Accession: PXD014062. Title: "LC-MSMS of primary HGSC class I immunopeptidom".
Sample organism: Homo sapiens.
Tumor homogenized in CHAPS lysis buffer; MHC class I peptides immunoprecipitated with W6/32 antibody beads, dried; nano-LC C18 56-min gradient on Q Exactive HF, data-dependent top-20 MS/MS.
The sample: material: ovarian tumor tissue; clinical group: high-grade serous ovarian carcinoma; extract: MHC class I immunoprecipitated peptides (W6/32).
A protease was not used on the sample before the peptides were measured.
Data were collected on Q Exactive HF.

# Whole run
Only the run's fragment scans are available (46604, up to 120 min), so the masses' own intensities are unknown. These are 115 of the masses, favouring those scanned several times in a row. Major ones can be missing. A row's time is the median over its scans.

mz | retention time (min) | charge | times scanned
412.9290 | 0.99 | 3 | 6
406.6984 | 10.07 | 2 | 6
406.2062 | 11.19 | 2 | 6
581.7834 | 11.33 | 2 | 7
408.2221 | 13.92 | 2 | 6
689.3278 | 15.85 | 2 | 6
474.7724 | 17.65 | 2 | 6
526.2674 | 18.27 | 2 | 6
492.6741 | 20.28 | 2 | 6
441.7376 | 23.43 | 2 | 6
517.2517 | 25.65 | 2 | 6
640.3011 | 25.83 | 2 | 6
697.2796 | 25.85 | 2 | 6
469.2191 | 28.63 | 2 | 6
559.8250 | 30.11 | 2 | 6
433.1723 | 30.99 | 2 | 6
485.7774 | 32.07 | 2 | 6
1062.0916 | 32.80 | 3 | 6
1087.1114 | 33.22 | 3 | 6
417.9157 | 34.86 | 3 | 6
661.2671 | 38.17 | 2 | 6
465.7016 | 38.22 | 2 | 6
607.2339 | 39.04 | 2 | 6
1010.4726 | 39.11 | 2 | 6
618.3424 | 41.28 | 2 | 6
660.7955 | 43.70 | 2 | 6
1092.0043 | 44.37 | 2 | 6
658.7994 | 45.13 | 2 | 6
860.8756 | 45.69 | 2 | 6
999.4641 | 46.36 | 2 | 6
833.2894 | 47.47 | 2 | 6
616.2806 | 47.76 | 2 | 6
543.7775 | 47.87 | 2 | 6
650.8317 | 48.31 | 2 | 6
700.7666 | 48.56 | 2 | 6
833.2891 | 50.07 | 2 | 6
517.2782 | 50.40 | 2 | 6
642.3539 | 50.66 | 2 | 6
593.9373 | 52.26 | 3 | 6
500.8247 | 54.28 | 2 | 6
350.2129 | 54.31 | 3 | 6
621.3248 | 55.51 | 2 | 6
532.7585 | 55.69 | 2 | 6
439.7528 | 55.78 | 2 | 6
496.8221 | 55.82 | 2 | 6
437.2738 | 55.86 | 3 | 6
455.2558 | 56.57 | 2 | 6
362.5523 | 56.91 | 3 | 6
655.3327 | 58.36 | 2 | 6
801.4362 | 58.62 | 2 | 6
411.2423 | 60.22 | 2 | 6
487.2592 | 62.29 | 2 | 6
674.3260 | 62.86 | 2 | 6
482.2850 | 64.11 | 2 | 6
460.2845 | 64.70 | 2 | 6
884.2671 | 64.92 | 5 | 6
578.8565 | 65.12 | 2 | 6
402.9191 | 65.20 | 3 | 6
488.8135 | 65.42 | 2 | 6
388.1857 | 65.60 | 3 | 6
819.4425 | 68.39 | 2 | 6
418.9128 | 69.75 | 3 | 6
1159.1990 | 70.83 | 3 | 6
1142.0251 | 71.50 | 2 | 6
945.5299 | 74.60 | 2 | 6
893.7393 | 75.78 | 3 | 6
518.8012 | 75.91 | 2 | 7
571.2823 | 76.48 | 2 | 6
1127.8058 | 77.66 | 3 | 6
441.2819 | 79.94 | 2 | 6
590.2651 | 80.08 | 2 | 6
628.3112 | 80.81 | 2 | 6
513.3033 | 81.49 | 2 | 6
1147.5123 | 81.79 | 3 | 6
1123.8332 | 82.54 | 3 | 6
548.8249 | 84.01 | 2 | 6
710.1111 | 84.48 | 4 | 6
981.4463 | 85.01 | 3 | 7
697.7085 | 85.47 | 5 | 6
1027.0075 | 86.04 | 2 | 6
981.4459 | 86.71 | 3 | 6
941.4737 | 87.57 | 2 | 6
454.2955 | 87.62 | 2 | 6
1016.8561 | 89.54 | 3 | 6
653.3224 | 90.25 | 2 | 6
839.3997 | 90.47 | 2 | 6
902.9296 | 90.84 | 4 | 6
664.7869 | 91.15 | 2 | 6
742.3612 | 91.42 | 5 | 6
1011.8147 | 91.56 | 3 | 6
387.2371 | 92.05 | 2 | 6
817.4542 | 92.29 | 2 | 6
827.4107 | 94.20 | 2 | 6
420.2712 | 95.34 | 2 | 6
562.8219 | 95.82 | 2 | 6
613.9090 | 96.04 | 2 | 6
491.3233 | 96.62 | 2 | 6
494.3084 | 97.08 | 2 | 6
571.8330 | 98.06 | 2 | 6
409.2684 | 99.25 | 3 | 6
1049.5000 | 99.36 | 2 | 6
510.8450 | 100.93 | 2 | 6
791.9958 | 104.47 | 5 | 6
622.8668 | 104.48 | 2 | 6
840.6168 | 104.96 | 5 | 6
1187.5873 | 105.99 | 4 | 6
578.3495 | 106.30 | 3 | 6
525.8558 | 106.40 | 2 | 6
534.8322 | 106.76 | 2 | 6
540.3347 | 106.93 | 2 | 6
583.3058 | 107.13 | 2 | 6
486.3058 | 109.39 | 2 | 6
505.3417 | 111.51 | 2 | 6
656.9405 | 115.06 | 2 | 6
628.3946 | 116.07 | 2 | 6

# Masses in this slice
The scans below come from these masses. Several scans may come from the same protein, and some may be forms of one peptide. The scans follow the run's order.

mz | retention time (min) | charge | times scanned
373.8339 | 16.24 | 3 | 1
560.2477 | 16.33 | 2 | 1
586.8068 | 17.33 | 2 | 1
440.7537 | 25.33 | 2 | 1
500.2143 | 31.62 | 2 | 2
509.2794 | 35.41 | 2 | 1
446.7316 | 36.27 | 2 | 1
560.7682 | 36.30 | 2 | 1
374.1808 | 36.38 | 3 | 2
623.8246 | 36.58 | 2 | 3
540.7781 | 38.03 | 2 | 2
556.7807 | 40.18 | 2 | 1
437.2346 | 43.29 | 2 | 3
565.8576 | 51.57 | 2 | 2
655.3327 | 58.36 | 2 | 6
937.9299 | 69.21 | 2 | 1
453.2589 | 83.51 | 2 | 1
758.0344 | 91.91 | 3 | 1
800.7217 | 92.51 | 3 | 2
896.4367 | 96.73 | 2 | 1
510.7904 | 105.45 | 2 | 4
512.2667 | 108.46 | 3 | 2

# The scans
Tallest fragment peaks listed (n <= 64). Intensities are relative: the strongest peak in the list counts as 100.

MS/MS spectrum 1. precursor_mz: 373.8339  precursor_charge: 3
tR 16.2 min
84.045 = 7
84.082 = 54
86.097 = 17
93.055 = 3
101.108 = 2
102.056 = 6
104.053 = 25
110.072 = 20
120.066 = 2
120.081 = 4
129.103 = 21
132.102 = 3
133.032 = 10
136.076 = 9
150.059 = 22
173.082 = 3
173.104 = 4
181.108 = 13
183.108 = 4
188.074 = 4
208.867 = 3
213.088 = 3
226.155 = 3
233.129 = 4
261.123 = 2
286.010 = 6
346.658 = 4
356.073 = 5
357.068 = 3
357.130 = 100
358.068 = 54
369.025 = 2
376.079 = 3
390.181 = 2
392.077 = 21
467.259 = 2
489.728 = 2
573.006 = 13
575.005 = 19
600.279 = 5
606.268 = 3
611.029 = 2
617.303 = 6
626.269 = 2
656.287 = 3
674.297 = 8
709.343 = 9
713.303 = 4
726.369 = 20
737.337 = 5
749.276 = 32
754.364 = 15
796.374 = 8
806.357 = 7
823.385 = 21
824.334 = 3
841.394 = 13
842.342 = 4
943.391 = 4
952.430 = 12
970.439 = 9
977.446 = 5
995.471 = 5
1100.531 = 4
Candidate: KPYNNHSEM
Chance of being right: 99%
Interpreted peaks:
mz,ion
150.059,y1
226.155,b2
617.303,b5
754.364,b6
841.394,b7
970.439,b8
600.279,b5-NH3
737.337,b6-NH3
823.385,b7-H2O
952.430,b8-H2O
101.108,a1
726.369,a6
626.269,internal-PYNNH
713.303,internal-PYNNHS
84.045,imm. E-H2O
84.082,imm. K-NH3
102.056,imm. E
104.053,imm. M
110.072,imm. H
136.076,imm. Y

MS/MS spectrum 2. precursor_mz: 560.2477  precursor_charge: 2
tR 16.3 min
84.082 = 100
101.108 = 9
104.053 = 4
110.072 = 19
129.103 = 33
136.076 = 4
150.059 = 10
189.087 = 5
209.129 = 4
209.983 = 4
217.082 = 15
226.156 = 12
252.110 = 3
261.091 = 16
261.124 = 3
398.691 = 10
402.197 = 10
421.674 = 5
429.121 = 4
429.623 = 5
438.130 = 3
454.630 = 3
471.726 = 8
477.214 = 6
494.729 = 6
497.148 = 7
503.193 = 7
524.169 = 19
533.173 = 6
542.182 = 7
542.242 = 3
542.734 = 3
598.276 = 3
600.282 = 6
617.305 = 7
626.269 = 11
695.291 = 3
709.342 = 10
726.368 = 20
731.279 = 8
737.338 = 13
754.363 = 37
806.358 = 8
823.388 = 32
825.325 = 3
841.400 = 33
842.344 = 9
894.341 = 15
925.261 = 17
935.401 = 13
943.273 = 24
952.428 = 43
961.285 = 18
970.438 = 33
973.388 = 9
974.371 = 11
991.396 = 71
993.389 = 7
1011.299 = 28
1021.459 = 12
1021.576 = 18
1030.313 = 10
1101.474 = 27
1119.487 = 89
Same neutral mass as scan 1, at another charge and at about the same time. Recurring here: scan 1's b2, b5, b6, b7, b8 and y1.
Candidate: KPYNNHSEM
Chance of being right: 99%
Interpreted peaks:
mz,ion
150.059,y1
503.193,y4
731.279,y6
894.341,y7
991.396,y8
226.156,b2
617.305,b5
754.363,b6
841.400,b7
970.438,b8
261.091,y2-H2O
973.388,y8-H2O
974.371,y8-NH3
209.129,b2-NH3
600.282,b5-NH3
737.338,b6-NH3
823.388,b7-H2O
952.428,b8-H2O
477.214,b8-NH3^2
101.108,a1
726.368,a6
1119.487,precursor
189.087,internal-SE-CO
217.082,internal-SE
252.110,internal-NH
261.124,internal-PY
626.269,internal-PYNNH
84.082,imm. K-NH3
104.053,imm. M
110.072,imm. H
136.076,imm. Y

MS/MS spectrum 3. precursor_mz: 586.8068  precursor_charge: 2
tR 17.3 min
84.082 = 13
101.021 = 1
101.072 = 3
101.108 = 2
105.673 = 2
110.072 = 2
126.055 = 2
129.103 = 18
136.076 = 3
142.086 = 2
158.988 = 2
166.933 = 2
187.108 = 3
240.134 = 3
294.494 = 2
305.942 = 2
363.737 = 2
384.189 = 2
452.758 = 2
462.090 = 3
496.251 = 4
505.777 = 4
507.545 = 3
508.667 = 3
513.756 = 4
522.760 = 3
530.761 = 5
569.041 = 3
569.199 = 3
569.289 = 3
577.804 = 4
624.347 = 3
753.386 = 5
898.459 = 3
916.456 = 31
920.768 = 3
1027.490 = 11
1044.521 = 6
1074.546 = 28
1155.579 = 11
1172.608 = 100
Candidate: KQYEKSSRF
Chance of being right: 99%
Interpreted peaks:
mz,ion
496.251,y4
624.347,y5
753.386,y6
916.456,y7
1044.521,y8
522.760,y8^2
1027.490,y8-NH3
513.756,y8-H2O^2
240.134,b2-NH3
101.108,a1
577.804,precursor-H2O^2
1172.608,precursor
84.082,imm. K-NH3
101.072,imm. Q
136.076,imm. Y

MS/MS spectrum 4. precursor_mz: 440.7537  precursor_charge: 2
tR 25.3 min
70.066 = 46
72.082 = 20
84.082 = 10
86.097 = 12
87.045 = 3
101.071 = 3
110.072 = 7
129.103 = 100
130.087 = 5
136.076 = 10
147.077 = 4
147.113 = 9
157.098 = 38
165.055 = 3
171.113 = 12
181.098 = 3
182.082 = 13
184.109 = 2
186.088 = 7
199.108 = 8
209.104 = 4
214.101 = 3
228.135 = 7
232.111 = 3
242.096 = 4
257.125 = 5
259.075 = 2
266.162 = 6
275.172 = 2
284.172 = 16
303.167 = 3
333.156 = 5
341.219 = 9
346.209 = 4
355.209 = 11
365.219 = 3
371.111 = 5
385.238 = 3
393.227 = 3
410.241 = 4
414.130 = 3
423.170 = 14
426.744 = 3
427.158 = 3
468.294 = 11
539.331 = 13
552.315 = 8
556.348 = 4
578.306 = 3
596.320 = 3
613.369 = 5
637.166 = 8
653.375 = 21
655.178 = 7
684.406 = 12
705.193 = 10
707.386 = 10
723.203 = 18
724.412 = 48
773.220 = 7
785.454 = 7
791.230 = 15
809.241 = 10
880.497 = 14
Candidate: GVANALAHK
Chance of being right: 99%
Interpreted peaks:
mz,ion
147.113,y1
284.172,y2
355.209,y3
468.294,y4
539.331,y5
653.375,y6
724.412,y7
157.098,b2
228.135,b3
130.087,y1-NH3
266.162,y2-H2O
707.386,y7-NH3
129.103,a2
880.497,precursor
171.113,internal-VA
186.088,internal-AN
209.104,internal-AH
257.125,internal-ANA
393.227,internal-ALAH
72.082,imm. V
84.082,imm. K-NH3
86.097,imm. L/I
110.072,imm. H

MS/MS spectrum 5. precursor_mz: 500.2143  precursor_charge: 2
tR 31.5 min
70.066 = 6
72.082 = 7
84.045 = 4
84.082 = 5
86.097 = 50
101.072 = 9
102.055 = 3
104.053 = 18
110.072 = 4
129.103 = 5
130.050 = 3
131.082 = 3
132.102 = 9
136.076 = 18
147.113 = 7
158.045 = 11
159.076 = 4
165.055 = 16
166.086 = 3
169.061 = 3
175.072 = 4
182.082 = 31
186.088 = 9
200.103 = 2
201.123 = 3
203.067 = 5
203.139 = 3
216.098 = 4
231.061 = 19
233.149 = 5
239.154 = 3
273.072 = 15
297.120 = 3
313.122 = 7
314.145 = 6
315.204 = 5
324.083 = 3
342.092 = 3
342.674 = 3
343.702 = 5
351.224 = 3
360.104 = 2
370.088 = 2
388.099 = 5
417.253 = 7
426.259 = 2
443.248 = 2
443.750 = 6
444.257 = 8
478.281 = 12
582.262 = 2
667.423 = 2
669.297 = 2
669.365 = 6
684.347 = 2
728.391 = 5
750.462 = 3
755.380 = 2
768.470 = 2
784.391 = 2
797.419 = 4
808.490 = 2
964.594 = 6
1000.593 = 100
Candidate: GQQANTSMY
Chance of being right: 95%
Interpreted peaks:
mz,ion
182.082,y1
313.122,y2
186.088,b2
314.145,b3
169.061,b2-NH3
297.120,b3-NH3
582.262,b6-H2O
669.297,b7-H2O
84.045,imm. Q-NH3
101.072,imm. Q
104.053,imm. M
136.076,imm. Y

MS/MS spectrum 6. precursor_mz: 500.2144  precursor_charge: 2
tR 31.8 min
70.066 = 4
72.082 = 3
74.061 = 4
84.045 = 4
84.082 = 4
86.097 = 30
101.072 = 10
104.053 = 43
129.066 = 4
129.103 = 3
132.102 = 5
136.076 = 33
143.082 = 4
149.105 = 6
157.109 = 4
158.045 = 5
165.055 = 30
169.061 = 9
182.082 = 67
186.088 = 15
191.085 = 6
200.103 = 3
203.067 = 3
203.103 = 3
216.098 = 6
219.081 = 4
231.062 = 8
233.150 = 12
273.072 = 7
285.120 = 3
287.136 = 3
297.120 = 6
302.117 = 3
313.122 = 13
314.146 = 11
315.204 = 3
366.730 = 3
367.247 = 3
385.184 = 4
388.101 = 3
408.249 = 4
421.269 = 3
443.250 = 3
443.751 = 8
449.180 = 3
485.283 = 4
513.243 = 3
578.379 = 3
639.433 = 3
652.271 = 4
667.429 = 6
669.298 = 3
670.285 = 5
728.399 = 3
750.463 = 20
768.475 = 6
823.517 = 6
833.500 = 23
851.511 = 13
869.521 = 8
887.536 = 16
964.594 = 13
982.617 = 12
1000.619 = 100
Same precursor as scan 5 and at about the same time. The peaks in common include that scan's b2, b3, y1 and y2.
Candidate: GQQANTSMY
Chance of being right: 99%
Interpreted peaks:
mz,ion
182.082,y1
313.122,y2
186.088,b2
314.146,b3
385.184,b4
169.061,b2-NH3
297.120,b3-NH3
669.298,b7-H2O
670.285,b7-NH3
287.136,internal-ANT
74.061,imm. T
84.045,imm. Q-NH3
101.072,imm. Q
104.053,imm. M
136.076,imm. Y
Apparently also in the isolation window: RPIKTATTL, charge 2, m/z 500.81; its peaks: y1 132.102, y2 233.150, b3 367.247, b6 667.429, b7 768.475, b8 869.521

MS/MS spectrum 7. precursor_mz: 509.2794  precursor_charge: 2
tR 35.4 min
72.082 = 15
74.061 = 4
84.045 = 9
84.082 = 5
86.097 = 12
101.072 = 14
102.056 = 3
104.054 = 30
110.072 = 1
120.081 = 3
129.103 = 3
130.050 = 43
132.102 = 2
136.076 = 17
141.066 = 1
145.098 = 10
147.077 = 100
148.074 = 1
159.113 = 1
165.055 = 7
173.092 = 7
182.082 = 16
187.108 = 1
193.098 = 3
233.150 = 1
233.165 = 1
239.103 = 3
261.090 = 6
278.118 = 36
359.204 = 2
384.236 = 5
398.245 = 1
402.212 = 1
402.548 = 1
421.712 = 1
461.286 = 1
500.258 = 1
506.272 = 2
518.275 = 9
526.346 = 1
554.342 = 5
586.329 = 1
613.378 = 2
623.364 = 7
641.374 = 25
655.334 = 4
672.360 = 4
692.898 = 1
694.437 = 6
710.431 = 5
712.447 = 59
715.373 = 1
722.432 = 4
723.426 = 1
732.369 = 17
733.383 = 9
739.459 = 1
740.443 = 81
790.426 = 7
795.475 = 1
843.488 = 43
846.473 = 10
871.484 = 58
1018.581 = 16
Candidate: VQRVASVMQ
Chance of being right: 99%
Interpreted peaks:
mz,ion
147.077,y1
278.118,y2
790.426,y7
384.236,b3
554.342,b5
641.374,b6
740.443,b7
871.484,b8
130.050,y1-NH3
261.090,y2-NH3
233.150,b4-H2O^2
623.364,b6-H2O
722.432,b7-H2O
526.346,a5
613.378,a6
712.447,a7
843.488,a8
159.113,internal-SV-CO
187.108,internal-SV
72.082,imm. V
84.045,imm. Q-NH3
101.072,imm. Q
104.054,imm. M

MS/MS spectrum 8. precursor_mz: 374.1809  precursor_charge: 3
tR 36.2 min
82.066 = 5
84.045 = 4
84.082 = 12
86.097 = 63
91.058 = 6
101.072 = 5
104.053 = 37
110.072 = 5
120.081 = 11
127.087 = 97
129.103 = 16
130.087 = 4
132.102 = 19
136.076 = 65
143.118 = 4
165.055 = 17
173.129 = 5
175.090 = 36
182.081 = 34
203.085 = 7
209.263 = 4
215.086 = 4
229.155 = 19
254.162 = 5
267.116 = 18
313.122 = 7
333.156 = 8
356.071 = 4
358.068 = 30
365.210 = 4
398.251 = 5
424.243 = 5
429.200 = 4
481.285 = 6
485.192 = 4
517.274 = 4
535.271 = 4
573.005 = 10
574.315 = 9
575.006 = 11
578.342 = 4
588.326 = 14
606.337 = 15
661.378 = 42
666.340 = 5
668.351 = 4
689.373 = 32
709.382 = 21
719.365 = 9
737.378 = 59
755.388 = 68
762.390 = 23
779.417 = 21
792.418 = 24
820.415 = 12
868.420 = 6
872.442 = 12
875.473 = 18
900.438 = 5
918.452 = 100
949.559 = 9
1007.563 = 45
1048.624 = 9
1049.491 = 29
Candidate: AMYSRKAMY
Chance of being right: 99%
Interpreted peaks:
mz,ion
182.081,y1
313.122,y2
668.351,y5
755.388,y6
918.452,y7
1049.491,y8
203.085,b2
737.378,b6
900.438,y7-H2O
719.365,b6-H2O
175.090,a2
709.382,a6
84.082,imm. K-NH3
104.053,imm. M
136.076,imm. Y

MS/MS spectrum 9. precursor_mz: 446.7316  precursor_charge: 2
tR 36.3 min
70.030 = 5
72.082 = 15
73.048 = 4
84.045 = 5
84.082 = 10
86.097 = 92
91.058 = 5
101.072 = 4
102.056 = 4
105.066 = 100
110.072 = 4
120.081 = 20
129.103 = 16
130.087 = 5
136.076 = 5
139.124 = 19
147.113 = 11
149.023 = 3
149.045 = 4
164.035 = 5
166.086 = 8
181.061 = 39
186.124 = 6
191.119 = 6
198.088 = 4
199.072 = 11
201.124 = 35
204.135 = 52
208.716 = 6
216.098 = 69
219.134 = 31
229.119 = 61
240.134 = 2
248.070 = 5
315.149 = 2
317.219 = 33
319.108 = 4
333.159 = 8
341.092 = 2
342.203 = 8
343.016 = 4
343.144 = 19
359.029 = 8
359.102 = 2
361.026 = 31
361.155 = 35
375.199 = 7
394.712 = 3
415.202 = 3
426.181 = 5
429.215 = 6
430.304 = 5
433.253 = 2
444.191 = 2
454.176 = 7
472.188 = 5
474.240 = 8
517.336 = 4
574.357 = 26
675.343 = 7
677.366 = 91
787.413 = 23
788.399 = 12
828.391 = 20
Candidate: SQCGSLIGK
Chance of being right: 99%
Interpreted peaks:
mz,ion
147.113,y1
204.135,y2
317.219,y3
430.304,y4
517.336,y5
574.357,y6
677.366,y7
216.098,b2
319.108,b3
129.103,y1-H2O
130.087,y1-NH3
186.124,y2-H2O
787.413,y8-H2O
788.399,y8-NH3
198.088,b2-H2O
199.072,b2-NH3
359.102,b4-NH3
201.124,internal-SL
248.070,internal-CGS
361.155,internal-CGSL
84.045,imm. Q-NH3
84.082,imm. K-NH3
86.097,imm. L/I
101.072,imm. Q

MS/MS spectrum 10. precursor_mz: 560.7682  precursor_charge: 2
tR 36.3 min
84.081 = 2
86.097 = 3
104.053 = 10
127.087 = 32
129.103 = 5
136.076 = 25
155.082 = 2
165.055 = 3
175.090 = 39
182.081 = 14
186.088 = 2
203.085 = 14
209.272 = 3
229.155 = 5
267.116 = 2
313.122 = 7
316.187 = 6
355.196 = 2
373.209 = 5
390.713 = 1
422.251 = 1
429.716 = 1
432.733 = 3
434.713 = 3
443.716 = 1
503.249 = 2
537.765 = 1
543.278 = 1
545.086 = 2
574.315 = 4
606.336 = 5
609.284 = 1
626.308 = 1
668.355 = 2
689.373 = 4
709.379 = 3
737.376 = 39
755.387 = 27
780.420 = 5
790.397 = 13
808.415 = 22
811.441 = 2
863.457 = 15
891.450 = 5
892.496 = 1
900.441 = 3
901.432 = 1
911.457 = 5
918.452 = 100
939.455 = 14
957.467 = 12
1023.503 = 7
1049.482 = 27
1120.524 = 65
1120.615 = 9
Same neutral mass as scan 8, in a different charge state and at about the same time. Recurring here: scan 8's b2, b6, y1, y2, y5, y6, y7 and y8.
Candidate: AMYSRKAMY
Chance of being right: 99%
Interpreted peaks:
mz,ion
182.081,y1
313.122,y2
668.355,y5
755.387,y6
918.452,y7
1049.482,y8
203.085,b2
609.284,b5
737.376,b6
808.415,b7
939.455,b8
900.441,y7-H2O
901.432,y7-NH3
790.397,b7-H2O
175.090,a2
709.379,a6
780.420,a7
911.457,a8
1120.524,precursor
84.081,imm. K-NH3
104.053,imm. M
136.076,imm. Y

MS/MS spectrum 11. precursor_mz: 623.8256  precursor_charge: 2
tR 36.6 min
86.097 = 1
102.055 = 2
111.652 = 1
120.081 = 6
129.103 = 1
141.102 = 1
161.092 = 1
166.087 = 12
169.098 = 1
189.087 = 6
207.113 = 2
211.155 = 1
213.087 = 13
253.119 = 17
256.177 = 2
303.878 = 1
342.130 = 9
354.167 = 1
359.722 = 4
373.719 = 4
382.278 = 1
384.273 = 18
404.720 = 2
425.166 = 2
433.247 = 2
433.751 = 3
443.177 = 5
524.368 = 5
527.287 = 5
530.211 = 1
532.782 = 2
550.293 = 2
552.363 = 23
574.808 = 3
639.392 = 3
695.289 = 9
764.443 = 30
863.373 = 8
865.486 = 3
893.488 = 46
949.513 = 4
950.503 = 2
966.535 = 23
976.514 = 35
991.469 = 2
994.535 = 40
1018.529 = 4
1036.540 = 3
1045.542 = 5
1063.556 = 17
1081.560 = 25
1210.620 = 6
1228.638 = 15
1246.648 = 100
Candidate: RVKPAPDETSF
Chance of being right: 99%
Interpreted peaks:
mz,ion
166.087,y1
253.119,y2
354.167,y3
695.289,y6
863.373,y8
991.469,y9
256.177,b2
384.273,b3
552.363,b5
764.443,b7
893.488,b8
994.535,b9
1081.560,b10
373.719,b7-H2O^2
976.514,b9-H2O
1063.556,b10-H2O
524.368,a5
865.486,a8
966.535,a9
1246.648,precursor
141.102,internal-PA-CO
161.092,internal-TS-CO
169.098,internal-PA
189.087,internal-TS
213.087,internal-PD
342.130,internal-PDE
443.177,internal-PDET
530.211,internal-PDETS
102.055,imm. E
120.081,imm. F

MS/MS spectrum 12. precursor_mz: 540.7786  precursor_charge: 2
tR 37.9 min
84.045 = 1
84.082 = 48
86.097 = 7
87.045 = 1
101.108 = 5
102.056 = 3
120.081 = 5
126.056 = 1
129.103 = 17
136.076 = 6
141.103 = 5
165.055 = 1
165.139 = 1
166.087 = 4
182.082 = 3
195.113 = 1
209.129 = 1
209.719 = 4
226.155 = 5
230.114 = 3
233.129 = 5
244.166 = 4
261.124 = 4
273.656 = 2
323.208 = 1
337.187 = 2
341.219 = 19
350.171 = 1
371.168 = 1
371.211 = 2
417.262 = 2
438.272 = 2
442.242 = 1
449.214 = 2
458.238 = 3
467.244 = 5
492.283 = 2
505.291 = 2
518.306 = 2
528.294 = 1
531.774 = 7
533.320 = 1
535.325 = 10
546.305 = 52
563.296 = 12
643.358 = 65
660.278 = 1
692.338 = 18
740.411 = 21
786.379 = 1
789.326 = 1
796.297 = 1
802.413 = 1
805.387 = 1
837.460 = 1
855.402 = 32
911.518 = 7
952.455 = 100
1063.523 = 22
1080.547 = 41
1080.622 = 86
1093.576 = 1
Candidate: KPYEGRPSF
Chance of being right: 99%
Interpreted peaks:
mz,ion
166.087,y1
350.171,y3
563.296,y5
692.338,y6
855.402,y7
952.455,y8
226.155,b2
458.238,b8^2
209.129,b2-NH3
371.211,b3-H2O
101.108,a1
531.774,precursor-H2O^2
1080.547,precursor
84.045,imm. E-H2O
84.082,imm. K-NH3
102.056,imm. E
120.081,imm. F
136.076,imm. Y
Apparently also in the isolation window: RIFEPPPPK, charge 2, m/z 540.81; its peaks: y2 244.166, y3 341.219, b3 417.262, y4 438.272, y5 535.325, b4 546.305, b5 643.358, b6 740.411, b7 837.460

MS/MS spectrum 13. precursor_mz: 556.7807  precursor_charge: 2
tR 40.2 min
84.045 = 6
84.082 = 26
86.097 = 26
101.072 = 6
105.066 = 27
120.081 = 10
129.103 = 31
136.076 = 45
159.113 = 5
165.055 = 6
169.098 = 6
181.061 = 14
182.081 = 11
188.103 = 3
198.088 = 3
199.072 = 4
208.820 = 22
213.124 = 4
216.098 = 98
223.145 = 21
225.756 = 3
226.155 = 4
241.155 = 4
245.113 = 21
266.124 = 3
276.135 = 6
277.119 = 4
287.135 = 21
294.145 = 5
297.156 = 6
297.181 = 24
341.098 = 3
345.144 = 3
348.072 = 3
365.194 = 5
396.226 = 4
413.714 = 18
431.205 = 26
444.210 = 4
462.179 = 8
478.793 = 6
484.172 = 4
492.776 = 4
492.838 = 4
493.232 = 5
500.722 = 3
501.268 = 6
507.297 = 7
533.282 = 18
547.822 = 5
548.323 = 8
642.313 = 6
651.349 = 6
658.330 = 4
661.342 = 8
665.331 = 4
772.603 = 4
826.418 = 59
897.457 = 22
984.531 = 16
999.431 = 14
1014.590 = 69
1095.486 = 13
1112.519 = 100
Candidate: SQAPAQVHQF
Chance of being right: 99%
Interpreted peaks:
mz,ion
294.145,y2
431.205,y3
658.330,y5
826.418,y7
413.714,y7^2
897.457,y8
216.098,b2
287.135,b3
276.135,y2-H2O
277.119,y2-NH3
198.088,b2-H2O
199.072,b2-NH3
665.331,b7-NH3
188.103,a2
297.156,internal-QAP
365.194,internal-QVH
396.226,internal-PAQV
533.282,internal-PAQVH
661.342,internal-PAQVHQ
84.045,imm. Q-NH3
101.072,imm. Q
120.081,imm. F

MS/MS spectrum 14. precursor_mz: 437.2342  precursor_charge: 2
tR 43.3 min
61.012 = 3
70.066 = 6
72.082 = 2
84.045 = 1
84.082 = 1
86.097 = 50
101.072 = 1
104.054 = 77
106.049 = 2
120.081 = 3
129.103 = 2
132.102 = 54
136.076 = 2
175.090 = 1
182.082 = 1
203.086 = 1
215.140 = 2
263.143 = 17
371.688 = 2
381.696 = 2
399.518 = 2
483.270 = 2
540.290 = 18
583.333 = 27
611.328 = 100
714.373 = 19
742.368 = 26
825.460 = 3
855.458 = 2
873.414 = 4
Candidate: RPASAGAML
Chance of being right: 99%
Interpreted peaks:
mz,ion
132.102,y1
263.143,y2
483.270,b5
540.290,b6
611.328,b7
742.368,b8
371.688,b8^2
583.333,a7
714.373,a8
175.090,internal-AM-CO
203.086,internal-AM
70.066,imm. P
86.097,imm. L/I
104.054,imm. M

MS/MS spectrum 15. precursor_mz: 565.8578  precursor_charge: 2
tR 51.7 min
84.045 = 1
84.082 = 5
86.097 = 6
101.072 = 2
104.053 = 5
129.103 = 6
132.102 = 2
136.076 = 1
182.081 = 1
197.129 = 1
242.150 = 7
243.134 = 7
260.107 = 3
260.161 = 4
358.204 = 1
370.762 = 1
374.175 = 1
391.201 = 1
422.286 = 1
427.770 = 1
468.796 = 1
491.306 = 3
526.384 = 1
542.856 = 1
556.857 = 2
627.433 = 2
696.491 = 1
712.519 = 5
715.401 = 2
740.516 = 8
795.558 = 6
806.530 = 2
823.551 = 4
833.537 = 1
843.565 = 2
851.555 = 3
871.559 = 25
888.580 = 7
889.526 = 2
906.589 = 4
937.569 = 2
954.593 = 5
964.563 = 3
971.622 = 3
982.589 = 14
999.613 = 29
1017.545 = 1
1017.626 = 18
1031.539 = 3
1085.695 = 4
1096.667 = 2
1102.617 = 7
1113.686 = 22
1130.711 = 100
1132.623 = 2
Candidate: KIRKTIMQL
Chance of being right: 99%
Interpreted peaks:
mz,ion
132.102,y1
260.161,y2
391.201,y3
889.526,y7
526.384,b4
627.433,b5
740.516,b6
370.762,b6^2
871.559,b7
999.613,b8
242.150,y2-H2O
243.134,y2-NH3
374.175,y3-NH3
427.770,b7-NH3^2
982.589,b8-NH3
491.306,b8-H2O^2
712.519,a6
843.565,a7
971.622,a8
556.857,precursor-H2O^2
1130.711,precursor
84.045,imm. Q-NH3
84.082,imm. K-NH3
86.097,imm. L/I
101.072,imm. Q
104.053,imm. M

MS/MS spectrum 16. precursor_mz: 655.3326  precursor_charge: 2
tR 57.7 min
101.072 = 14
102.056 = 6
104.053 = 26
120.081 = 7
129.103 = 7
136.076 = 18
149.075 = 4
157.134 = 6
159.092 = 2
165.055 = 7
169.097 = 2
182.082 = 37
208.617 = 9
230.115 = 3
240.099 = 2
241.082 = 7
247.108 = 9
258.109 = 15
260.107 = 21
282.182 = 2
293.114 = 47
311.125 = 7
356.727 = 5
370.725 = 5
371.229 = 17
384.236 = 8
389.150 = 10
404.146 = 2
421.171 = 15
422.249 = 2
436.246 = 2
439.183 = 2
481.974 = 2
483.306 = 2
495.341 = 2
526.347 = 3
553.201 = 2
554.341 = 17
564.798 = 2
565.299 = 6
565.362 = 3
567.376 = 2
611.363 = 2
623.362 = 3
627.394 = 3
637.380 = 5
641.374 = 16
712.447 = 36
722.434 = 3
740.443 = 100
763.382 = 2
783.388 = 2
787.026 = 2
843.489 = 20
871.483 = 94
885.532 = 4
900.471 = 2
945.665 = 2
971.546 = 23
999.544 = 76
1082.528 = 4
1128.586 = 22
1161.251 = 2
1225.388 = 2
Relative to scan 7, the neutral mass is about 292.11 Da heavier. Shared peaks include that scan's b3, b5, b6, b7 and b8. Shifted by that mass: that scan's y1 to 439.183 (y3 here), y7 to 1082.528 (y9 here).
Candidate: VQRVASVMQEY
Chance of being right: 99%
Interpreted peaks:
mz,ion
182.082,y1
311.125,y2
439.183,y3
1082.528,y9
384.236,b3
483.306,b4
554.341,b5
641.374,b6
740.443,b7
370.725,b7^2
871.483,b8
436.246,b8^2
999.544,b9
1128.586,b10
564.798,b10^2
293.114,y2-H2O
421.171,y3-H2O
553.201,y4-NH3
623.362,b6-H2O
722.434,b7-H2O
526.347,a5
712.447,a7
843.489,a8
971.546,a9
230.115,internal-QE-CO
240.099,internal-QE-H2O
258.109,internal-QE
260.107,internal-MQ
389.150,internal-MQE
101.072,imm. Q
102.056,imm. E
104.053,imm. M
136.076,imm. Y

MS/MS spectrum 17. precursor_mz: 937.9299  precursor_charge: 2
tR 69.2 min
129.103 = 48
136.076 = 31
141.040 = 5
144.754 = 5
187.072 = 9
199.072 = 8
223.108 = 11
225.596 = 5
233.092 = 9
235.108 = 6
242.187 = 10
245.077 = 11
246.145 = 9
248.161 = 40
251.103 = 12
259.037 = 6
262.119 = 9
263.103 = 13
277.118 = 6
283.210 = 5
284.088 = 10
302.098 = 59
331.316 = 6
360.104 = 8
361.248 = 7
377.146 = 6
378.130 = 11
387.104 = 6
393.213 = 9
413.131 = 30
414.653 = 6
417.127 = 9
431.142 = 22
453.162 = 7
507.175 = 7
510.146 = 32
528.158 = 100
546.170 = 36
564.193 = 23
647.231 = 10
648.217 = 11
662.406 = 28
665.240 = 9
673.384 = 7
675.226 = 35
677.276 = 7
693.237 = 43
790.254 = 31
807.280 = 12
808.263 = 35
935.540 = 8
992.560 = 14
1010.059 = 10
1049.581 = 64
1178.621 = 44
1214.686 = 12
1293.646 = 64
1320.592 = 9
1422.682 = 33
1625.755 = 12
Candidate: YSSDEDEGGSSVTSILKT
Chance of being right: 99%
Interpreted peaks:
mz,ion
248.161,y2
361.248,y3
662.406,y6
935.540,y9
992.560,y10
1049.581,y11
1178.621,y12
1293.646,y13
1422.682,y14
251.103,b2
453.162,b4
233.092,b2-H2O
564.193,b5-H2O
808.263,b7-H2O
223.108,a2
284.088,internal-DEG-H2O
302.098,internal-DEG
360.104,internal-DED
431.142,internal-EDEG
136.076,imm. Y

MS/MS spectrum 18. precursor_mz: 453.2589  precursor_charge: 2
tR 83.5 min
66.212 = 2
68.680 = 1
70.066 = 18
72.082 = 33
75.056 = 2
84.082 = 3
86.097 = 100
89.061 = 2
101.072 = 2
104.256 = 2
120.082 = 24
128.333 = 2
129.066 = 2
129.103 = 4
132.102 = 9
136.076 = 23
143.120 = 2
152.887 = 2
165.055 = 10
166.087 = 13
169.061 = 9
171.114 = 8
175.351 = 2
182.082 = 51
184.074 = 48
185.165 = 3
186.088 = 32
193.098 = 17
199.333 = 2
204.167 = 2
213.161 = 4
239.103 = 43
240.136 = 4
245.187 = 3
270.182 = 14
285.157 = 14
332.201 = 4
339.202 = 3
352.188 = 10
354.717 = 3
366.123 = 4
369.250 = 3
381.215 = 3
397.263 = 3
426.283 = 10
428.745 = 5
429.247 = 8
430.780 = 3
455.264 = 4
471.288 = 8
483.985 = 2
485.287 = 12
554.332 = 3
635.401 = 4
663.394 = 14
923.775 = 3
Candidate: GQVLGVIGY
Chance of being right: 99%
Interpreted peaks:
mz,ion
182.082,y1
239.103,y2
352.188,y3
186.088,b2
285.157,b3
455.264,b5
554.332,b6
169.061,b2-NH3
381.215,b4-NH3
143.120,internal-LG-CO
171.114,internal-LG
185.165,internal-VL-CO
213.161,internal-VL
270.182,internal-VLG
369.250,internal-VLGV
72.082,imm. V
86.097,imm. L/I
101.072,imm. Q
136.076,imm. Y

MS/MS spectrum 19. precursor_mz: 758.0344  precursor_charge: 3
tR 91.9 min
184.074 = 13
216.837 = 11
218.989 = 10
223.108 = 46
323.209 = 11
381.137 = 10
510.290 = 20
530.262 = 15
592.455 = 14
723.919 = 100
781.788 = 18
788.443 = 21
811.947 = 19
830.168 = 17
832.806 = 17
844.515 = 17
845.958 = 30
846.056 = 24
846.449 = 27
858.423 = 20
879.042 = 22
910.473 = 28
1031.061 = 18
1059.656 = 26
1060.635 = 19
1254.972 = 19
Candidate: YSSDEDEGGSSVTSILKTLRQ
Chance of being right: 90%
Interpreted peaks:
mz,ion
323.209,y5^2
1059.656,y9
723.919,y14^2
788.443,y15^2
845.958,y16^2
910.473,y17^2
223.108,a2

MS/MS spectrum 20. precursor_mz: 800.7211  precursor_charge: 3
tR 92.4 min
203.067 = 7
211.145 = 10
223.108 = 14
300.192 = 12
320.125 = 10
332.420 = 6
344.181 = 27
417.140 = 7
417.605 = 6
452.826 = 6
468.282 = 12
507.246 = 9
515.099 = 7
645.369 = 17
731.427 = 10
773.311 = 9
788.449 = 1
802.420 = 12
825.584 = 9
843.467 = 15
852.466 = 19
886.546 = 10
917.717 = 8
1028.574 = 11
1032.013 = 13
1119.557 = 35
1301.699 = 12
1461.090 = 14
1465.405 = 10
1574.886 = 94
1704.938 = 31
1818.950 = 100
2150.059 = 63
Against scan 17, this peptide measures about 525.30 Da heavier. Moved by the same mass: scan 17's y3 to 886.546 (y7 here), y11 to 1574.886 (y15 here), y13 to 1818.950 (y17 here).
Candidate: YSSDEDEGGSSVTSILKTLRQQ
Chance of being right: 90%
Interpreted peaks:
mz,ion
645.369,y5
886.546,y7
1574.886,y15
852.466,y16^2
1818.950,y17
1032.013,y19^2
2150.059,y20
843.467,y16-H2O^2
320.125,b3-H2O
223.108,a2
203.067,internal-SD

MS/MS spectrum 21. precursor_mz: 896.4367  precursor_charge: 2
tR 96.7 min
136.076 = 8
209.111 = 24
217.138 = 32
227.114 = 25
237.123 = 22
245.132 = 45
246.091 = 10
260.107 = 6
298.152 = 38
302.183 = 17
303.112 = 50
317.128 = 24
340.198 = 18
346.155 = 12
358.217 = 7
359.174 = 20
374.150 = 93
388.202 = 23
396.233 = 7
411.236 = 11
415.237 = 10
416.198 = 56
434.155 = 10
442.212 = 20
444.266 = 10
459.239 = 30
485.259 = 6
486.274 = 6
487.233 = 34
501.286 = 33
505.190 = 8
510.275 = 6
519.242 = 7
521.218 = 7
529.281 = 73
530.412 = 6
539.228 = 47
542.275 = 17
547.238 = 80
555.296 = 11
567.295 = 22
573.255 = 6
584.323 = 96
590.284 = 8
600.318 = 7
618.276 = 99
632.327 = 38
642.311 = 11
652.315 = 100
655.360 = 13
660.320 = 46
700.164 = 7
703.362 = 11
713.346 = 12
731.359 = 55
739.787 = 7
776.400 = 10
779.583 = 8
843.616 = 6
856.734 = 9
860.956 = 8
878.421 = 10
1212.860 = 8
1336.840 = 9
Candidate: none found

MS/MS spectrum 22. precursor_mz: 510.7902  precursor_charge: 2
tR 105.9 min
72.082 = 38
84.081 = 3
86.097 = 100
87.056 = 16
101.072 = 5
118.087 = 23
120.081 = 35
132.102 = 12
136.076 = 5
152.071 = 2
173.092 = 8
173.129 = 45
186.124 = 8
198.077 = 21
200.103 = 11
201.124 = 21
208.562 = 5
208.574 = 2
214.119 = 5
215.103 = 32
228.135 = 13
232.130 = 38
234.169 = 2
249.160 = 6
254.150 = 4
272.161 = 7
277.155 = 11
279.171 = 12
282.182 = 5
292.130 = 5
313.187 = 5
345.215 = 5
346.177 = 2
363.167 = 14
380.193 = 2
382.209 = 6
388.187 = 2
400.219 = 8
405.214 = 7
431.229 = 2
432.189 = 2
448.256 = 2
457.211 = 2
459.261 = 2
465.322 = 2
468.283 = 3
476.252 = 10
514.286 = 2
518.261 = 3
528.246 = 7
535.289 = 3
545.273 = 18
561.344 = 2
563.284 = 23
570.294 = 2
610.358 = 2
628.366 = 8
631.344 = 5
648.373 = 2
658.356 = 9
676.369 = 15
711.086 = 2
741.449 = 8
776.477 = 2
Candidate: SLAQYLINV
Chance of being right: 99%
Interpreted peaks:
mz,ion
118.087,y1
232.130,y2
345.215,y3
201.124,b2
272.161,b3
400.219,b4
563.284,b5
676.369,b6
214.119,y2-H2O
215.103,y2-NH3
254.150,b3-H2O
382.209,b4-H2O
545.273,b5-H2O
658.356,b6-H2O
173.129,a2
535.289,a5
648.373,a6
200.103,internal-AQ
228.135,internal-IN
249.160,internal-YL-CO
277.155,internal-YL
292.130,internal-QY
313.187,internal-LAQ
363.167,internal-AQY
405.214,internal-QYL
476.252,internal-LAQY
72.082,imm. V
86.097,imm. L/I
87.056,imm. N
101.072,imm. Q
136.076,imm. Y

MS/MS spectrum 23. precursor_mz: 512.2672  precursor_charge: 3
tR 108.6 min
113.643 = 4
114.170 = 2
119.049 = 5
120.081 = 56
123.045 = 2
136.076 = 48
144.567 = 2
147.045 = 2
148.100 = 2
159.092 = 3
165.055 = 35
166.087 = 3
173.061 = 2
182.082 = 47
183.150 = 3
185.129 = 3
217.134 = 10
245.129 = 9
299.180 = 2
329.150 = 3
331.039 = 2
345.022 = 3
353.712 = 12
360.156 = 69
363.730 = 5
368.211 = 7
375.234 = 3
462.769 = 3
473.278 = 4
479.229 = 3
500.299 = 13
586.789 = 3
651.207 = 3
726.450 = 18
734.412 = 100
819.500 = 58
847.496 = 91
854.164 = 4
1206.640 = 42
Candidate: RPFVPHIPFDFY
Chance of being right: 99%
Interpreted peaks:
mz,ion
182.082,y1
329.150,y2
500.299,b4
299.180,b5^2
734.412,b6
847.496,b7
1206.640,b10
819.500,a7
217.134,internal-PF-CO
245.129,internal-PF
360.156,internal-PFD
120.081,imm. F
136.076,imm. Y

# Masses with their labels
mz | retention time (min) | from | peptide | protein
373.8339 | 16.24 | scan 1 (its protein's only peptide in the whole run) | KPYNNHSEM | DCP2 (rests on one peptide)
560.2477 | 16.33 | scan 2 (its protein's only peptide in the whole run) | KPYNNHSEM | DCP2 (rests on one peptide)
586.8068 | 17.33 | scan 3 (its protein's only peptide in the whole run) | KQYEKSSRF | LUC7L3 (rests on one peptide)
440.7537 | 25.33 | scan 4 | GVANALAHK | HBB (or a close relative)
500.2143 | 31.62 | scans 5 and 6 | GQQANTSMY | NCOA2
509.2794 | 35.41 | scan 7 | VQRVASVMQ | PSMA2
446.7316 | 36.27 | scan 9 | SQCGSLIGK | PCBP2 (or a close relative)
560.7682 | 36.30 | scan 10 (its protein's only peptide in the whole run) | AMYSRKAMY | RPL6 (rests on one peptide)
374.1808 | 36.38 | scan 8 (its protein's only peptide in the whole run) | AMYSRKAMY | RPL6 (rests on one peptide)
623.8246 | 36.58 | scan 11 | RVKPAPDETSF | ILF2
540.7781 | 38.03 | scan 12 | KPYEGRPSF | RFX3
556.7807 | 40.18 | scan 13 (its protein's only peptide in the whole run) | SQAPAQVHQF | G6PC3 (rests on one peptide)
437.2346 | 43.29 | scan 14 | RPASAGAML | MEF2D
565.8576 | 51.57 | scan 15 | KIRKTIMQL | POLR2E
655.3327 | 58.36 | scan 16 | VQRVASVMQEY | PSMA2
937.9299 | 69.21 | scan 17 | YSSDEDEGGSSVTSILKT | ZC3H4
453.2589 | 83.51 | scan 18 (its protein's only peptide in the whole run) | GQVLGVIGY | YIPF4 (rests on one peptide)
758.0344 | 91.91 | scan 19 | YSSDEDEGGSSVTSILKTLRQ | ZC3H4
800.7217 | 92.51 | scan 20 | YSSDEDEGGSSVTSILKTLRQQ | ZC3H4
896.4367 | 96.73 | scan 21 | unlabelled | -
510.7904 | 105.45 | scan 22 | SLAQYLINV | PCBP2
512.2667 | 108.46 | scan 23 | RPFVPHIPFDFY | ILF2

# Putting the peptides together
- Scans 7 and 16: 2 peptides of Proteasome subunit alpha type-2 (PSMA2, P25787). These scans cover residues 111-121 of its 234 residues.
- Scans 9 and 22: 2 peptides of Poly(rC)-binding protein 2 (PCBP2, Q15366). These scans cover residues 107-115 and 345-353 of its 365 residues. 1 of the peptides could also come from a close relative.
- Scans 11 and 23: 2 peptides of Interleukin enhancer-binding factor 2 (ILF2, Q12905). These scans cover residues 24-35 and 43-53 of its 390 residues.
- Scans 17, 19 and 20: 3 peptides of Zinc finger CCCH domain-containing protein 4 (ZC3H4, Q9UPT8). These scans cover residues 806-827 of its 1303 residues.